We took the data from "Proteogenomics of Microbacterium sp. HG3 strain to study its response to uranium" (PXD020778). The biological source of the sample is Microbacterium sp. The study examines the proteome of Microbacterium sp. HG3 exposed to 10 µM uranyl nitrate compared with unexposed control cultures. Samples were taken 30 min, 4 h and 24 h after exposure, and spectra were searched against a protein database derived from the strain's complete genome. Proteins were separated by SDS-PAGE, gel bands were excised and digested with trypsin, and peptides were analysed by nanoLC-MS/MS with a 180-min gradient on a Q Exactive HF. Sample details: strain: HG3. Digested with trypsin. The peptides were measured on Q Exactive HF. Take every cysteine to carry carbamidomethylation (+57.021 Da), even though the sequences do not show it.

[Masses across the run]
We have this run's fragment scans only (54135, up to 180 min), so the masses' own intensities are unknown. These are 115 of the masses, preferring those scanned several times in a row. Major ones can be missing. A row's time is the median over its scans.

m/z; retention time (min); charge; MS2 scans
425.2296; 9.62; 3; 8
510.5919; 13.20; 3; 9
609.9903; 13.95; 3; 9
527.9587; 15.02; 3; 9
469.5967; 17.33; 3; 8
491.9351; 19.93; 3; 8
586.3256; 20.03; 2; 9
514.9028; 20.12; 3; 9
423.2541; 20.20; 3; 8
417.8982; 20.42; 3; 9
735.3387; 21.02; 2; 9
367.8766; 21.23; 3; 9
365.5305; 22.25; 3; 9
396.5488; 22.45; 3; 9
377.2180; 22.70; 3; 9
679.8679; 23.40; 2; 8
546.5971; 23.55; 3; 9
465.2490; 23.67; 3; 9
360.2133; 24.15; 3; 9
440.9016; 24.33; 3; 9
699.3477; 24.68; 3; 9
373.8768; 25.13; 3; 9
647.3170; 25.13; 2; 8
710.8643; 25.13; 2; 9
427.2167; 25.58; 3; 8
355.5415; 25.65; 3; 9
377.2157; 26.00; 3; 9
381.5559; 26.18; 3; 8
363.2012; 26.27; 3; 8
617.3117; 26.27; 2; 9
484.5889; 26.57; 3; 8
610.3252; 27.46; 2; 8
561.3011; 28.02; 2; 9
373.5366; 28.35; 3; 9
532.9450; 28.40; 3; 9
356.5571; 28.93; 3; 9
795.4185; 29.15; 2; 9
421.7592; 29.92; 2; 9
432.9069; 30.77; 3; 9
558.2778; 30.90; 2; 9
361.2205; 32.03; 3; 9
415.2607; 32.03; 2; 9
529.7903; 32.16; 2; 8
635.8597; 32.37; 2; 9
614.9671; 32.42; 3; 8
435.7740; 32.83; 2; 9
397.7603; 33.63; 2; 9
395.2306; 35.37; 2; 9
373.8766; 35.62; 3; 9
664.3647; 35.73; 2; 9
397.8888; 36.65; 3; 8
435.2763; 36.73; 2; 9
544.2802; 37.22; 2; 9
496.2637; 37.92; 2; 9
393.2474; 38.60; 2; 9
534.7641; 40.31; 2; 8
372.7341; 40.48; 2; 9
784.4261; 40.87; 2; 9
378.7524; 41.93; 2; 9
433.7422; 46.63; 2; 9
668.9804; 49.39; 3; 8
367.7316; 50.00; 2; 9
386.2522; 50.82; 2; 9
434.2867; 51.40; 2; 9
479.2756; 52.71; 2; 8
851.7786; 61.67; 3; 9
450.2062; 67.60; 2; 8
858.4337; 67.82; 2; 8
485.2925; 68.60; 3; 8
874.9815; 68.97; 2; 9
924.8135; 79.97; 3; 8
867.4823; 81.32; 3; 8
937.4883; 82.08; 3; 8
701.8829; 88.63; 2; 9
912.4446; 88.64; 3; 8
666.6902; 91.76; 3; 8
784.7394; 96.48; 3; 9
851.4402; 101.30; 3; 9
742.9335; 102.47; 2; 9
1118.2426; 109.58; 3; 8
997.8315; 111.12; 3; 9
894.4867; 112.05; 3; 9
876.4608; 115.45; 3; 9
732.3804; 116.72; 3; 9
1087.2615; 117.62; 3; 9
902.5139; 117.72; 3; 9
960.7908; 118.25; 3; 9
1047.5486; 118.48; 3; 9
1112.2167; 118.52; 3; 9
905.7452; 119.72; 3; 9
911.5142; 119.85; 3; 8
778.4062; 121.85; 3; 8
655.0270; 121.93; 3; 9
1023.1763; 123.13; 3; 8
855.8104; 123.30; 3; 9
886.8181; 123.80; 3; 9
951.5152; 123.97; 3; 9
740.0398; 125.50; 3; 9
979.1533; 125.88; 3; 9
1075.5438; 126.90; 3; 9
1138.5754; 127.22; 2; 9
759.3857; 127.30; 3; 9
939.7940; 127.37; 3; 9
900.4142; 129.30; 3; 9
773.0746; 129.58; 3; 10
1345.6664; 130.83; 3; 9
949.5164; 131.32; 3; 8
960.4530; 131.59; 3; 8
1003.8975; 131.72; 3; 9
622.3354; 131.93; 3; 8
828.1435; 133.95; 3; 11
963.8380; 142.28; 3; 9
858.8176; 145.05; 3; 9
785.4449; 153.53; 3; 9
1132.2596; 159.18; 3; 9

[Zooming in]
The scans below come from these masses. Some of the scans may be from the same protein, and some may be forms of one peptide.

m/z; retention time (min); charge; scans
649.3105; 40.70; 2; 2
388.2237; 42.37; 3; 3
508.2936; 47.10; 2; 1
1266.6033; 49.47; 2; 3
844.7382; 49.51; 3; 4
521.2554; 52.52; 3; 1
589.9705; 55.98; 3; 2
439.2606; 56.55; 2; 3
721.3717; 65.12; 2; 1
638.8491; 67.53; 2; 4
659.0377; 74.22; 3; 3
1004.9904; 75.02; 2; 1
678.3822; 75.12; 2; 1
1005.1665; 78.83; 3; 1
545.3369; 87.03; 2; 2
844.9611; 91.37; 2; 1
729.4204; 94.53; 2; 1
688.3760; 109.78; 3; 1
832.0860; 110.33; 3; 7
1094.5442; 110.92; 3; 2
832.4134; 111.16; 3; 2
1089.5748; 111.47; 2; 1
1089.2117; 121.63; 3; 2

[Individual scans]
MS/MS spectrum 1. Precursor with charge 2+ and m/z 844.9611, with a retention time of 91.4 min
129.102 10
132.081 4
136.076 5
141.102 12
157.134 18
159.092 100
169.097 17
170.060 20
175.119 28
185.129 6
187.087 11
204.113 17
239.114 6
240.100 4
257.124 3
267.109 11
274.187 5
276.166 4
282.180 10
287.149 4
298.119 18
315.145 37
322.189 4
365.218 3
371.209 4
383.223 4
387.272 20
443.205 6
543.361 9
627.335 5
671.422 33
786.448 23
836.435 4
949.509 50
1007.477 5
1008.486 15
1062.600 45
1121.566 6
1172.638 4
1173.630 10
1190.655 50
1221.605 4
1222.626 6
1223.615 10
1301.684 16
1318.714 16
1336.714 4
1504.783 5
Rank 1: AIWQQLYDQGVLVR (almost certain)
Peak identities: y(1) (175.119), y(2) (274.187), y(3) (387.272), y(5) (543.361), y(6) (671.422), y(7) (786.448), y(8) (949.509), y(9) (1062.600), y(10) (1190.655), y(11) (1318.714), y(12) (1504.783), b(2) (185.129), b(3) (371.209), b(5) (627.335), y(10)-H2O (1172.638), y(10)-NH3 (1173.630), y(11)-NH3 (1301.684), a(2) (157.134), QQ internal (257.124), WQ-CO internal (287.149), WQ internal (315.145), WQQ internal (443.205), imm Y (136.076), imm W (159.092)

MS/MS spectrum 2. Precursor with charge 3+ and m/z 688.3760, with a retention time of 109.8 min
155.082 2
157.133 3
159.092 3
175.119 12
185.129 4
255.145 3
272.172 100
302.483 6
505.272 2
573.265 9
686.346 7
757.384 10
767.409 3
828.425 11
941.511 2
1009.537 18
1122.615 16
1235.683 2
Rank 1: PGLDRIDLELLAALADDPR (almost certain)
From: Lrp/AsnC family transcriptional regulator (NMQ05_09290, A0ACD4B146, Microbacterium maritypicum)
Peak identities: y(1) (175.119), y(2) (272.172), y(5) (573.265), y(6) (686.346), y(7) (757.384), y(8) (828.425), y(9) (941.511), b(2) (155.082), b(7) (767.409), b(9) (1009.537), b(9)++ (505.272), b(10) (1122.615), b(11) (1235.683), y(2)-NH3 (255.145), LA-CO internal (157.133), LA internal (185.129)

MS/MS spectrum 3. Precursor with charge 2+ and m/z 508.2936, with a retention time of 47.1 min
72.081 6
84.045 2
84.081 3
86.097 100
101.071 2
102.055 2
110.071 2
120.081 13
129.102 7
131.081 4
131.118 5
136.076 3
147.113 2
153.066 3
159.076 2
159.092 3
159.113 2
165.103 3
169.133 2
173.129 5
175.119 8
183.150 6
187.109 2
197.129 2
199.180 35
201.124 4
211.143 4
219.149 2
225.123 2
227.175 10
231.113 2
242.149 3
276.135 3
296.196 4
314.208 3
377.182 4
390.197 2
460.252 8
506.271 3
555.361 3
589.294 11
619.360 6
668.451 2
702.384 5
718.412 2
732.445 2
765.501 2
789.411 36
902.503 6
Rank 1: ILSIEGVER (almost certain)
From: Lrp/AsnC family transcriptional regulator (NMQ05_09290, A0ACD4B146, Microbacterium maritypicum)
Peak identities: y(1) (175.119), y(4) (460.252), y(5) (589.294), y(6) (702.384), y(7) (789.411), y(8) (902.503), b(2) (227.175), b(3) (314.208), b(3)-H2O (296.196), a(2) (199.180), LS-CO internal (173.129), LS internal (201.124), imm V (72.081), imm E-H2O (84.045), imm L/I (86.097), imm E (102.055)

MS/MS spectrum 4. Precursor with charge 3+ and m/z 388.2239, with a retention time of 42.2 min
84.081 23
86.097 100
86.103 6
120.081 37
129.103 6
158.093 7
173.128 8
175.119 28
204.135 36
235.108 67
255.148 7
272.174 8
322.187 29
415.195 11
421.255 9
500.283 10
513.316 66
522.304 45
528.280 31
Rank 1: EREIITVFR (almost certain)
From: TetR/AcrR family transcriptional regulator (NMQ05_05460, A0ACD4B910, Microbacterium maritypicum)
Peak identities: y(1) (175.119), y(2) (322.187), y(3) (421.255), y(4) (522.304), b(3) (415.195), b(4) (528.280), y(1)-NH3 (158.093), a(4) (500.283), imm L/I (86.097), imm F (120.081)

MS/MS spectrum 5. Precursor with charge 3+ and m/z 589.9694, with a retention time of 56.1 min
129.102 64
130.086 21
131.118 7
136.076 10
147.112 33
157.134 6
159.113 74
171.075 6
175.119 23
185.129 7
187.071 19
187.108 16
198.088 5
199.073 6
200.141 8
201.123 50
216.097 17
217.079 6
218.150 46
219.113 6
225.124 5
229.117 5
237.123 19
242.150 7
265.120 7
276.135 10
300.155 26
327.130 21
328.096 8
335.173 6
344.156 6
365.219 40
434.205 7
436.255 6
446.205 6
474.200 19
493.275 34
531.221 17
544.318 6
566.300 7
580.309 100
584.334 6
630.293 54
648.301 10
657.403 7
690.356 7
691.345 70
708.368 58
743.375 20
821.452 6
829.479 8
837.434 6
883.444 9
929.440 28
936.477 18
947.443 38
Rank 1: ESM(ox)KGVLADIQSGAFAK (almost certain)
From: Ketol-acid reductoisomerase (ilvC, A0ACD4B1R5, Microbacterium maritypicum)
Peak identities: y(1) (147.112), y(2) (218.150), y(3) (365.219), y(4) (436.255), y(5) (493.275), y(6) (580.309), y(7) (708.368), y(8) (821.452), y(9) (936.477), b(2) (217.079), b(6) (648.301), b(9) (947.443), y(1)-H2O (129.102), y(1)-NH3 (130.086), y(2)-H2O (200.141), y(2)-NH3 (201.123), y(7)-H2O (690.356), y(7)-NH3 (691.345), b(2)-H2O (199.073), b(4)-H2O (474.200), b(5)-H2O (531.221), b(6)-H2O (630.293), b(7)-H2O (743.375), b(9)-H2O (929.440), LA-CO internal (157.134), LA internal (185.129), AD internal (187.071), QS-H2O internal (198.088), QS internal (216.097), AF internal (219.113), DI internal (229.117), IQ internal (242.150), M(ox)K internal (276.135), LAD internal (300.155), QSGA internal (344.156)

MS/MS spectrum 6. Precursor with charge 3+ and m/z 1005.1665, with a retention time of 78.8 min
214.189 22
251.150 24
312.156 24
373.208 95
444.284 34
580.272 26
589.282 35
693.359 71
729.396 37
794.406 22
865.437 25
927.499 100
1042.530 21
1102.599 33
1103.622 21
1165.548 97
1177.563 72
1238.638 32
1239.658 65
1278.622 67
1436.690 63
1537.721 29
Rank 1: HIDDVITAGADGIVVTGTTGETSTLTDPEK (highly likely)
From: 4-hydroxy-tetrahydrodipicolinate synthase (dapA, A0ACD4B237, Microbacterium maritypicum)
Peak identities: y(3) (373.208), y(5) (589.282), y(11) (1177.563), y(14) (1436.690), y(15) (1537.721), b(2) (251.150), b(5) (580.272), b(6) (693.359), b(7) (794.406), b(8) (865.437), b(12) (1165.548), b(13) (1278.622)

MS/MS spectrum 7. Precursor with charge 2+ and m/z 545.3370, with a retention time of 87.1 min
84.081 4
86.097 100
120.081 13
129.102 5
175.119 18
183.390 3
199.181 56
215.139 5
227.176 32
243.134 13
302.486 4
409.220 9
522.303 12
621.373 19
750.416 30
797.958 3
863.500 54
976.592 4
Rank 1: LLLEVLAYR (almost certain)
From: TetR/AcrR family transcriptional regulator (NMQ05_01780, A0ACD4B6S3, Microbacterium maritypicum)
Peak identities: y(1) (175.119), y(3) (409.220), y(4) (522.303), y(5) (621.373), y(6) (750.416), y(7) (863.500), y(8) (976.592), b(2) (227.176), a(2) (199.181), LE-CO internal (215.139), LE internal (243.134), imm L/I (86.097)

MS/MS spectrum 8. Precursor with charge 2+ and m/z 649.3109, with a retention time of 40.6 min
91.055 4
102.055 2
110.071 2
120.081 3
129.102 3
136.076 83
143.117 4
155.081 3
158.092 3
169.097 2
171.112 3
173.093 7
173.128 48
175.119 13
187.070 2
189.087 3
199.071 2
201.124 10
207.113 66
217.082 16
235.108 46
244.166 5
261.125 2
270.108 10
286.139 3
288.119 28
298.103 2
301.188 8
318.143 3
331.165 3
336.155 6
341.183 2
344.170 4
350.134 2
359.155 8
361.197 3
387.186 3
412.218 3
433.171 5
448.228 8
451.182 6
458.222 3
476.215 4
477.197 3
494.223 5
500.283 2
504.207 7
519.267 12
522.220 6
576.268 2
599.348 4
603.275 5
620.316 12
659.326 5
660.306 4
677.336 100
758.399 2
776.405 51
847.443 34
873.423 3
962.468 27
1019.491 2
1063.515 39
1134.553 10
Rank 1: YATDAVGTASWR (almost certain)
Peak identities: y(1) (175.119), y(2) (361.197), y(3) (448.228), y(4) (519.267), y(5) (620.316), y(6) (677.336), y(7) (776.405), y(8) (847.443), y(9) (962.468), y(10) (1063.515), y(11) (1134.553), b(2) (235.108), b(3) (336.155), b(4) (451.182), b(5) (522.220), y(1)-NH3 (158.092), y(2)-NH3 (344.170), y(6)-H2O (659.326), y(7)-H2O (758.399), b(3)-H2O (318.143), b(4)-H2O (433.171), b(5)-H2O (504.207), b(6)-H2O (603.275), a(2) (207.113), a(5) (494.223), AV-CO internal (143.117), AT-H2O internal (155.081), AV internal (171.112), AT internal (173.093), DA internal (187.070), TD-CO internal (189.087), TD-H2O internal (199.071), TD internal (217.082), ATD-H2O internal (270.108), DAV internal (286.139), ATD internal (288.119), ATDA internal (359.155), TDAV internal (387.186), imm Y (136.076)

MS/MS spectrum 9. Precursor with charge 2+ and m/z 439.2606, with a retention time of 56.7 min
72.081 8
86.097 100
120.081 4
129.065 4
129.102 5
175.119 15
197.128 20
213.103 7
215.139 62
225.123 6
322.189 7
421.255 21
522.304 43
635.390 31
Relative to scan 4, this peptide measures about 285.14 Da lighter. Recurring here: that scan's y(1), y(2), y(3) and y(4).
Rank 1: EIITVFR (highly likely)
From: TetR/AcrR family transcriptional regulator (NMQ05_05460, A0ACD4B910, Microbacterium maritypicum)
Peak identities: y(1) (175.119), y(2) (322.189), y(3) (421.255), y(4) (522.304), y(5) (635.390), b(2)-H2O (225.123), a(2) (215.139), imm V (72.081), imm L/I (86.097), imm F (120.081)

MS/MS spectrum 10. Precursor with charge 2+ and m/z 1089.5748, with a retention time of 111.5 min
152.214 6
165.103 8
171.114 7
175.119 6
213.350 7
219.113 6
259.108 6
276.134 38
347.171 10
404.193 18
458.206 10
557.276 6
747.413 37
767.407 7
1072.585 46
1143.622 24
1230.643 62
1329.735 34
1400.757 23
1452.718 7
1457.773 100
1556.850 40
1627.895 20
Rank 1: FQQFAVGAVSAPLDAWLTTR (almost certain)
From: Cystathionine gamma-synthase (F6W70_03380, A0AAD3X3A2, Microbacterium maritypicum)
Peak identities: y(1) (175.119), y(6) (747.413), y(9) (1072.585), y(10) (1143.622), y(11) (1230.643), y(12) (1329.735), y(13) (1400.757), y(14) (1457.773), y(15) (1556.850), y(16) (1627.895), b(2) (276.134), b(3) (404.193), b(2)-NH3 (259.108), AV internal (171.114), FA internal (219.113), QFA internal (347.171)

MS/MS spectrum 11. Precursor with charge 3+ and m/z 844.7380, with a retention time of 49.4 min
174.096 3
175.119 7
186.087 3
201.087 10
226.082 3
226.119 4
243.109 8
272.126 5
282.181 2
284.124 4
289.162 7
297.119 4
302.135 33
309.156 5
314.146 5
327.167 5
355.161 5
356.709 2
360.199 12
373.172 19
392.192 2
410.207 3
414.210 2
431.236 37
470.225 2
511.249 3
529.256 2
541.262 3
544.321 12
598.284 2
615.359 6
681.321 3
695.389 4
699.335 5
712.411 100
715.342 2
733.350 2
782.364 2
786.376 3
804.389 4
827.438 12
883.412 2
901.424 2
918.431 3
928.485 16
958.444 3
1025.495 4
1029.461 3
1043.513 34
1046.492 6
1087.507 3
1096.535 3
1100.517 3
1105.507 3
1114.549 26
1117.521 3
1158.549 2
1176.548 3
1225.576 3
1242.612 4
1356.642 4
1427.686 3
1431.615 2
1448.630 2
Rank 1: TAEAPAGTTTGFANQADTDPAIAANR (almost certain)
Peak identities: y(1) (175.119), y(2) (289.162), y(3) (360.199), y(4) (431.236), y(5) (544.321), y(6) (615.359), y(7) (712.411), y(7)++ (356.709), y(8) (827.438), y(9) (928.485), y(10) (1043.513), y(11) (1114.549), y(12) (1242.612), y(13) (1356.642), y(14) (1427.686), b(3) (302.135), b(4) (373.172), b(5) (470.225), b(6) (541.262), b(7) (598.284), b(8) (699.335), b(10) (901.424), b(11) (958.444), b(12) (1105.507), b(13) (1176.548), y(4)-NH3 (414.210), y(7)-NH3 (695.389), y(10)-H2O (1025.495), y(11)-H2O (1096.535), y(12)-NH3 (1225.576), b(3)-H2O (284.124), b(4)-H2O (355.161), b(8)-H2O (681.321), b(9)-H2O (782.364), b(10)-H2O (883.412), b(12)-H2O (1087.507), b(13)-H2O (1158.549), AN internal (186.087), AE internal (201.087), PAG internal (226.119), NQ internal (243.109), AEA internal (272.126), PAI internal (282.181), ANQ internal (314.146), PAGT internal (327.167)

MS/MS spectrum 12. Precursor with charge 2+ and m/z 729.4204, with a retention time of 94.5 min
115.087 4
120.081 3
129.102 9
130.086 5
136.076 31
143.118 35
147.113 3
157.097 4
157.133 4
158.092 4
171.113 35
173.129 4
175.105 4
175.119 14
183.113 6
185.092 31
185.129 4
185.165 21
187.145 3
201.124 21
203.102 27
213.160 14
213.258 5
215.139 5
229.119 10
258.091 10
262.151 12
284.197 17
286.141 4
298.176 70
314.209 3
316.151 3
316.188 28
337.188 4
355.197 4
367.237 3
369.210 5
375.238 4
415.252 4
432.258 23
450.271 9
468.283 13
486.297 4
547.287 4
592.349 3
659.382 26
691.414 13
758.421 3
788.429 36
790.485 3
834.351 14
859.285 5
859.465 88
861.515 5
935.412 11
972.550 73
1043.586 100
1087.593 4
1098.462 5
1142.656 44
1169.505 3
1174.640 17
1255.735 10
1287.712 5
Rank 1: TTIVALAENLGLSR (almost certain)
From: Lrp/AsnC family transcriptional regulator (NMQ05_09290, A0ACD4B146, Microbacterium maritypicum)
Peak identities: y(1) (175.119), y(2) (262.151), y(3) (375.238), y(4) (432.258), y(6) (659.382), y(7) (788.429), y(8) (859.465), y(9) (972.550), y(10) (1043.586), y(11) (1142.656), y(12) (1255.735), b(2) (203.102), b(3) (316.188), b(4) (415.252), b(5) (486.297), y(1)-NH3 (158.092), b(2)-H2O (185.092), b(3)-H2O (298.176), b(5)-H2O (468.283), a(2) (175.105), VA-CO internal (143.118), AL-CO internal (157.133), VA internal (171.113), LS-CO internal (173.129), LS-H2O internal (183.113), AL internal (185.129), IV-CO internal (185.165), TI-CO internal (187.145), LS internal (201.124), IV internal (213.160), TI internal (215.139), IVA internal (284.197), TIV internal (314.209)

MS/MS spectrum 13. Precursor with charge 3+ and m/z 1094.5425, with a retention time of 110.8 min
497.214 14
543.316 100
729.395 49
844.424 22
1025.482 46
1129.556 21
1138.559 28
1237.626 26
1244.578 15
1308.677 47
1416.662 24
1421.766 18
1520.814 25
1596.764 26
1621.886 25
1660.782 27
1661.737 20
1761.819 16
Rank 1: THSGNPFGQVLVALVTPM(ox)TADGEVDWPAVEK (highly likely)
From: 4-hydroxy-tetrahydrodipicolinate synthase (dapA, A0ACD4B237, Microbacterium maritypicum)
Peak identities: y(5) (543.316), y(6) (729.395), y(7) (844.424), y(10) (1129.556), y(11) (1244.578), y(13) (1416.662), y(15) (1660.782), y(16) (1761.819), b(5) (497.214), b(10) (1025.482), b(11) (1138.559), b(12) (1237.626), b(13) (1308.677), b(14) (1421.766), b(15) (1520.814), b(16) (1621.886), y(15)-CH4SO (1596.764)

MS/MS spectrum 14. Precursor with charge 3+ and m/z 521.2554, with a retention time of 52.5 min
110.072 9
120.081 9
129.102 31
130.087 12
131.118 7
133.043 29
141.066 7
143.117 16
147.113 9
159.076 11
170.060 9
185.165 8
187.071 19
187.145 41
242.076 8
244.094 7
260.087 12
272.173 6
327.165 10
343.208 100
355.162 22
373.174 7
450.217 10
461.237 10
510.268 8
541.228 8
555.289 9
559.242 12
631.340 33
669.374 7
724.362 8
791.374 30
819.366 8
Rank 1: ADEGSVVICGIDQAK (highly likely)
Peak identities: y(1) (147.113), y(4) (461.237), y(6) (631.340), y(7) (791.374), b(2) (187.071), b(6) (559.242), y(1)-H2O (129.102), y(1)-NH3 (130.087), b(6)-H2O (541.228), a(2) (159.076), imm C(cam) (133.043)
Another precursor seems to contribute: DGSLLPDPRA, charge 2, m/z 520.77; its peaks: b(3) (260.087), y(3) (343.208), b(4) (373.174), y(5) (555.289)

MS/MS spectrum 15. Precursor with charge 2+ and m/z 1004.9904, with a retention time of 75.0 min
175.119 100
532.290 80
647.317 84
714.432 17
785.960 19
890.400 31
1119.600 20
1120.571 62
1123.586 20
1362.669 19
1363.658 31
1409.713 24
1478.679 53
Rank 1: RFIDDQDNGAEEFLALR (highly likely)
From: Ketol-acid reductoisomerase (ilvC, A0ACD4B1R5, Microbacterium maritypicum)
Peak identities: y(1) (175.119), y(12) (1362.669), b(4) (532.290), b(5) (647.317), b(7) (890.400)

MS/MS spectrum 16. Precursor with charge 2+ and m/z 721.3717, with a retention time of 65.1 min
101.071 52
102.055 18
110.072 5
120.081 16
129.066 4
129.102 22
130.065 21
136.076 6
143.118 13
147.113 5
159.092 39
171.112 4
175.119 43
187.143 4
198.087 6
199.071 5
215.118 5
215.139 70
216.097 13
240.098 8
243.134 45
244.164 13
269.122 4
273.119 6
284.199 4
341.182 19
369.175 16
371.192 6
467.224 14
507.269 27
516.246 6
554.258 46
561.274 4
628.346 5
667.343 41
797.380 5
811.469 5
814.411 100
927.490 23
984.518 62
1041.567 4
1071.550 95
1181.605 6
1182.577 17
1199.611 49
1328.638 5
Rank 1: LEQSGIFLSYER (almost certain)
From: Lrp/AsnC family transcriptional regulator (NMQ05_09290, A0ACD4B146, Microbacterium maritypicum)
Peak identities: y(1) (175.119), y(3) (467.224), y(4) (554.258), y(5) (667.343), y(6) (814.411), y(7) (927.490), y(8) (984.518), y(9) (1071.550), y(10) (1199.611), b(2) (243.134), b(3) (371.192), y(6)-NH3 (797.380), y(10)-H2O (1181.605), y(10)-NH3 (1182.577), a(2) (215.139), GI-CO internal (143.118), GI internal (171.112), QS-H2O internal (198.087), QS internal (216.097), QSG internal (273.119), imm Q (101.071), imm E (102.055), imm F (120.081), imm Y (136.076)

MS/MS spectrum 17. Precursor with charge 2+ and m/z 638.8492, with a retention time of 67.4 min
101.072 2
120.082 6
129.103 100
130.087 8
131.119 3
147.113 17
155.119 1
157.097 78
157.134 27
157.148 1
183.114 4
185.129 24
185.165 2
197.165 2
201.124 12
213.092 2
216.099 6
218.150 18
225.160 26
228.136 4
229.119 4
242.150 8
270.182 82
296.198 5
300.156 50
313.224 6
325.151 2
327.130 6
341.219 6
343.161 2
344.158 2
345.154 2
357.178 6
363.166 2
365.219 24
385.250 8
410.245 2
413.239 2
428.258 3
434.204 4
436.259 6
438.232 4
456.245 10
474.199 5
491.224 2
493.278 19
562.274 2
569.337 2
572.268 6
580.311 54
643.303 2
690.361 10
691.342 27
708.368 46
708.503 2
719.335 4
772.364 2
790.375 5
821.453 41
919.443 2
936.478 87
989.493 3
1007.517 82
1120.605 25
Relative to scan 5, the neutral mass is about 491.20 Da lighter. Recurring here: scan 5's y(2), y(3), y(4), y(5), y(6), y(7), y(8) and y(9). Shifted by that mass: scan 5's b(6) to 157.097 (b(2) here), b(9) to 456.245 (b(5) here).
Rank 1: GVLADIQSGAFAK (almost certain)
From: Ketol-acid reductoisomerase (ilvC, A0ACD4B1R5, Microbacterium maritypicum)
Peak identities: y(1) (147.113), y(2) (218.150), y(3) (365.219), y(4) (436.259), y(5) (493.278), y(6) (580.311), y(7) (708.368), y(8) (821.453), y(9) (936.478), y(10) (1007.517), y(11) (1120.605), b(2) (157.097), b(3) (270.182), b(4) (341.219), b(5) (456.245), y(1)-NH3 (130.087), y(2)-NH3 (201.124), y(7)-H2O (690.361), y(7)-NH3 (691.342), b(5)-H2O (438.232), a(2) (129.103), a(4) (313.224), LA-CO internal (157.134), LA internal (185.129), QS internal (216.099), DI internal (229.119), IQ internal (242.150), LAD internal (300.156), QSGA internal (344.158), DIQ internal (357.178), SGAF internal (363.166), LADI internal (413.239), imm Q (101.072), imm F (120.082)

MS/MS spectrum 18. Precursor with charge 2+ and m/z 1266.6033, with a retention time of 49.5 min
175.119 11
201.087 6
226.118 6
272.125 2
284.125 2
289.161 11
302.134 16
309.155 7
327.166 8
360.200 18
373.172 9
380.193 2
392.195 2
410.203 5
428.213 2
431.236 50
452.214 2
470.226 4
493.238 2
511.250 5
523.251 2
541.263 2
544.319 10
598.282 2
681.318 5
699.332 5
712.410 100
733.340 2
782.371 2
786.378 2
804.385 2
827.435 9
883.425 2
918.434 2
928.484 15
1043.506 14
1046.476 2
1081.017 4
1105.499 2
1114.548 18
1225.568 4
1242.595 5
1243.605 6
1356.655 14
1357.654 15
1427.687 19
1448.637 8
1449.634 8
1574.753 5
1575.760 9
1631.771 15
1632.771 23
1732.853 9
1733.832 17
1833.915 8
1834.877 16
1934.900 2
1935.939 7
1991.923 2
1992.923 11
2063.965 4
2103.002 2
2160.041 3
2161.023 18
Same neutral mass as scan 11, at another charge and at about the same time. The peaks in common include that scan's y(7), y(8), y(9), y(10), y(11), y(12), y(13) and y(14).
Rank 1: TAEAPAGTTTGFANQADTDPAIAANR (almost certain)
Peak identities: y(1) (175.119), y(2) (289.161), y(3) (360.200), y(4) (431.236), y(5) (544.319), y(7) (712.410), y(8) (827.435), y(9) (928.484), y(10) (1043.506), y(11) (1114.548), y(12) (1242.595), y(13) (1356.655), y(14) (1427.687), y(15) (1574.753), y(16) (1631.771), y(19) (1934.900), y(20) (1991.923), y(22) (2160.041), b(3) (302.134), b(4) (373.172), b(5) (470.226), b(6) (541.263), b(7) (598.282), b(8) (699.332), b(12) (1105.499), y(12)-NH3 (1225.568), b(3)-H2O (284.125), b(5)-H2O (452.214), b(6)-H2O (523.251), b(8)-H2O (681.318), b(9)-H2O (782.371), b(10)-H2O (883.425), AE internal (201.087), PAG internal (226.118), AEA internal (272.125), PAGT internal (327.166), PAGTT internal (428.213), y(12) isotope (1243.605), y(13) isotope (1357.654), y(15) isotope (1575.760), y(16) isotope (1632.771)

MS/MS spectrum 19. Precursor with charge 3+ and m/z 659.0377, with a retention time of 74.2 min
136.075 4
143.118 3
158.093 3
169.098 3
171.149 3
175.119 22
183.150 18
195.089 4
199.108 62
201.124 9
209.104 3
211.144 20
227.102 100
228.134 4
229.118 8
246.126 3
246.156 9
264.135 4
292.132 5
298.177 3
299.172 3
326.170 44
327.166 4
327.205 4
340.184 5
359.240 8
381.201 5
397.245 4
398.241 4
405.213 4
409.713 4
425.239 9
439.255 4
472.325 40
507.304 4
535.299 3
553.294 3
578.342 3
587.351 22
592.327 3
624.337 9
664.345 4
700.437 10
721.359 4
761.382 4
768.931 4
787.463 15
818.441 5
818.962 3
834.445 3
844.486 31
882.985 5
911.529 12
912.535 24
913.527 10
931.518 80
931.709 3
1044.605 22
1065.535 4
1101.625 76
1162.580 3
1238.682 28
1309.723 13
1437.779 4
Rank 1: IPEVVQAHGLSGSIDLLAR (almost certain)
From: Lrp/AsnC family transcriptional regulator (NMQ05_09290, A0ACD4B146, Microbacterium maritypicum)
Peak identities: y(1) (175.119), y(2) (246.156), y(3) (359.240), y(4) (472.325), y(5) (587.351), y(6) (700.437), y(7) (787.463), y(8) (844.486), y(9) (931.518), y(10) (1044.605), y(11) (1101.625), y(12) (1238.682), y(13) (1309.723), y(14) (1437.779), y(15)++ (768.931), y(17)++ (882.985), b(2) (211.144), b(3) (340.184), b(4) (439.255), y(1)-NH3 (158.093), a(2) (183.150), HG internal (195.089), PE-CO internal (199.108), LS internal (201.124), AH internal (209.104), PE internal (227.102), VQ internal (228.134), EV internal (229.118), VQA internal (299.172), PEV internal (326.170), VVQ internal (327.205), VVQA internal (398.241), PEVV internal (425.239), PEVVQ internal (553.294), PEVVQA internal (624.337)

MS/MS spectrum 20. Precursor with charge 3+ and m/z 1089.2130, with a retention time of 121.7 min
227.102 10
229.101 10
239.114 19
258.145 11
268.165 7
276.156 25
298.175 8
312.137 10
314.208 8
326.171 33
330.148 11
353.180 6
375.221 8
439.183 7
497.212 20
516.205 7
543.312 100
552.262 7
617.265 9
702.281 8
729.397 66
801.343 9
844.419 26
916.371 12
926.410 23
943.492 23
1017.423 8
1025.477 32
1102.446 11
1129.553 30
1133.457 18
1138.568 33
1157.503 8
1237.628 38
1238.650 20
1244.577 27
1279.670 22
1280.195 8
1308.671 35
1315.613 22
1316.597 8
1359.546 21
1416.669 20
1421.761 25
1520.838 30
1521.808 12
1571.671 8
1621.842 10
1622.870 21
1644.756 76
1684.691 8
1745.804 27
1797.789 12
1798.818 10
Relative to scan 13, this peptide measures about 15.99 Da lighter. Shared peaks include scan 13's b(14), b(15), y(5), y(6), y(7), y(10), y(11) and y(13). Shifted by that mass: that scan's y(16) to 1745.804.
Rank 1: THSGNPFGQVLVALVTPMTADGEVDWPAVEK (almost certain)
From: 4-hydroxy-tetrahydrodipicolinate synthase (dapA, A0ACD4B237, Microbacterium maritypicum)
Peak identities: y(2) (276.156), y(3) (375.221), y(5) (543.312), y(6) (729.397), y(7) (844.419), y(8) (943.492), y(10) (1129.553), y(11) (1244.577), y(12) (1315.613), y(13) (1416.669), y(15) (1644.756), y(16) (1745.804), b(2) (239.114), b(5) (497.212), b(9) (926.410), b(10) (1025.477), b(11) (1138.568), b(12) (1237.628), b(13) (1308.671), b(14) (1421.761), b(15) (1520.838), y(2)-H2O (258.145), PM internal (229.101), PAV internal (268.165), VTP internal (298.175), TPM-H2O internal (312.137), LVT internal (314.208), TPM internal (330.148)

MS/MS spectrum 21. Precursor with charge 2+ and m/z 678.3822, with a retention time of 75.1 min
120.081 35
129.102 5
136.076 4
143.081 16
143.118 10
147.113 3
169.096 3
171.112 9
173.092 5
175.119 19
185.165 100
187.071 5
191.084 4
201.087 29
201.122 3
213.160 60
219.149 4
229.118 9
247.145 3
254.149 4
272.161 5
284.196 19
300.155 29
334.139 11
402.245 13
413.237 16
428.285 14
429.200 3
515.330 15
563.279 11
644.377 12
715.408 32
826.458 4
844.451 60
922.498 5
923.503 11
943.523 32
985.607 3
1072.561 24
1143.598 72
Rank 1: LVAEVEAELGGIR (almost certain)
Peak identities: y(1) (175.119), y(4) (402.245), y(5) (515.330), y(6) (644.377), y(7) (715.408), y(8) (844.451), y(9) (943.523), y(10) (1072.561), y(11) (1143.598), b(2) (213.160), b(3) (284.196), b(4) (413.237), a(2) (185.165), VA-CO internal (143.118), VA internal (171.112), AE-CO internal (173.092), AE internal (201.087), EV-CO internal (201.122), EV internal (229.118), VAE internal (300.155), AEVE internal (429.200)

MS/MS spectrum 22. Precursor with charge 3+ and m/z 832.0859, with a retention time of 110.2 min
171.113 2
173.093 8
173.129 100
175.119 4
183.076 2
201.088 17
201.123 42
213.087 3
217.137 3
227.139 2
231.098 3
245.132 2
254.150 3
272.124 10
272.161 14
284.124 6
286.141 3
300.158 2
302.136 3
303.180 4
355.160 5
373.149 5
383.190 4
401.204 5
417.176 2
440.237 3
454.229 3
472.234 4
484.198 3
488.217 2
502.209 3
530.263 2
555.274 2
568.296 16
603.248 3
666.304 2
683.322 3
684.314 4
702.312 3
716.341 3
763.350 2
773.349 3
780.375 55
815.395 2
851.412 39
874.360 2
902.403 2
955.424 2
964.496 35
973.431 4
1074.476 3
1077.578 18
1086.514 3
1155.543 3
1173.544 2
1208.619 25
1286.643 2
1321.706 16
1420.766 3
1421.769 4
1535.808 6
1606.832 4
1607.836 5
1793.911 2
Rank 1: TVAEATEWADVIMILAPDQHQR (almost certain)
From: Ketol-acid reductoisomerase (ilvC, A0ACD4B1R5, Microbacterium maritypicum)
Peak identities: y(1) (175.119), y(2) (303.180), y(3) (440.237), y(4) (568.296), y(5) (683.322), y(6) (780.375), y(7) (851.412), y(8) (964.496), y(9) (1077.578), y(10) (1208.619), y(11) (1321.706), y(12) (1420.766), y(13) (1535.808), y(14) (1606.832), b(2) (201.123), b(3) (272.161), b(4) (401.204), b(10) (1074.476), b(11) (1173.544), y(6)-NH3 (763.350), b(3)-H2O (254.150), b(4)-H2O (383.190), b(5)-H2O (454.229), b(6)-H2O (555.274), b(7)-H2O (684.314), b(11)-H2O (1155.543), b(17)-H2O (1793.911), a(2) (173.129), VA internal (171.113), AT internal (173.093), AE-H2O internal (183.076), AE internal (201.088), PD internal (213.087), IM-CO internal (217.137), TE internal (231.098), IM internal (245.132), AEA internal (272.124), APD internal (284.124), ADV internal (286.141), VAE internal (300.158), EAT internal (302.136), WAD internal (373.149), TEW internal (417.176), ATEW internal (488.217), y(12) isotope (1421.769), y(14) isotope (1607.836)

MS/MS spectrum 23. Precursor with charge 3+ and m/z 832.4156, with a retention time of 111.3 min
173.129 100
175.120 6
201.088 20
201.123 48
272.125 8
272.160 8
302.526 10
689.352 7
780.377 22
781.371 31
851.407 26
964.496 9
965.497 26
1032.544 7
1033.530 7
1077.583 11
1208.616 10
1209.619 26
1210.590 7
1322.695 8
Rank 1: TVAEATEWADVIMILAPDQHQR selected as M+1 (about even); TVAEATEWADVIMILAPDQHQ(deam)R (less likely)
From: Ketol-acid reductoisomerase (ilvC, A0ACD4B1R5, Microbacterium maritypicum), if the peptide is right
Peak identities for the leading candidate: y(1) (175.120), y(6) (780.377), y(7) (851.407), y(8) (964.496), y(9) (1077.583), y(10) (1208.616), b(2) (201.123), b(3) (272.160), a(2) (173.129), AE internal (201.088), AEA internal (272.125), y(8) isotope (965.497), y(10) isotope (1209.619)

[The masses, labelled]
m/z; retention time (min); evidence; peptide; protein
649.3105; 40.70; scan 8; YATDAVGTASWR; -
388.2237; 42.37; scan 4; EREIITVFR; TetR/AcrR family transcriptional regulator (A0ACD4B910)
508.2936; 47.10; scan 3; ILSIEGVER; Lrp/AsnC family transcriptional regulator (A0ACD4B146)
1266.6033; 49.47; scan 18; TAEAPAGTTTGFANQADTDPAIAANR; -
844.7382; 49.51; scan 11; TAEAPAGTTTGFANQADTDPAIAANR; -
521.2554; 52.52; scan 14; ADEGSVVICGIDQAK; -
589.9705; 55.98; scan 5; ESM(ox)KGVLADIQSGAFAK; ilvC
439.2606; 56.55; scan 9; EIITVFR; TetR/AcrR family transcriptional regulator (A0ACD4B910)
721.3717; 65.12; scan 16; LEQSGIFLSYER; Lrp/AsnC family transcriptional regulator (A0ACD4B146)
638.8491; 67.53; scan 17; GVLADIQSGAFAK; ilvC
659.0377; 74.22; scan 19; IPEVVQAHGLSGSIDLLAR; Lrp/AsnC family transcriptional regulator (A0ACD4B146)
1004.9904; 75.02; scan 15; RFIDDQDNGAEEFLALR; ilvC
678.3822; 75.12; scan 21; LVAEVEAELGGIR; -
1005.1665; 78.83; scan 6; HIDDVITAGADGIVVTGTTGETSTLTDPEK; dapA
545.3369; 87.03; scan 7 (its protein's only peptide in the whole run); LLLEVLAYR; TetR/AcrR family transcriptional regulator (A0ACD4B6S3) (rests on one peptide)
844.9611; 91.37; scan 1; AIWQQLYDQGVLVR; -
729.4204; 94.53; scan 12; TTIVALAENLGLSR; Lrp/AsnC family transcriptional regulator (A0ACD4B146)
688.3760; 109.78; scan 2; PGLDRIDLELLAALADDPR; Lrp/AsnC family transcriptional regulator (A0ACD4B146)
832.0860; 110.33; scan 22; TVAEATEWADVIMILAPDQHQR; ilvC
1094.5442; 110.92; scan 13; THSGNPFGQVLVALVTPM(ox)TADGEVDWPAVEK; dapA
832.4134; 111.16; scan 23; TVAEATEWADVIMILAPDQHQR selected as M+1 (uncertain); ilvC, if the peptide is right
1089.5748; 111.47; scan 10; FQQFAVGAVSAPLDAWLTTR; Cystathionine gamma-synthase (A0AAD3X3A2)
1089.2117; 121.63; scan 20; THSGNPFGQVLVALVTPMTADGEVDWPAVEK; dapA

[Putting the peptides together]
- Scans 2, 3, 12, 16 and 19: 5 peptides of Lrp/AsnC family transcriptional regulator (NMQ05_09290, A0ACD4B146, Microbacterium maritypicum). These scans cover residues 2-34, 44-55, 89-107 and 123-131 of its 157 residues.
- Scans 4 and 9: 2 peptides of TetR/AcrR family transcriptional regulator (NMQ05_05460, A0ACD4B910, Microbacterium maritypicum). These scans cover residues 113-121 of its 220 residues.
- Scans 5, 15, 17 and 22: 4 peptides of Ketol-acid reductoisomerase (ilvC, A0ACD4B1R5, Microbacterium maritypicum). These scans cover residues 67-88 and 274-307 of its 342 residues. Scan 23 may belong here too.
- Scans 6, 13 and 20: 2 peptides of 4-hydroxy-tetrahydrodipicolinate synthase (dapA, A0ACD4B237, Microbacterium maritypicum). These scans cover residues 2-62 of its 325 residues.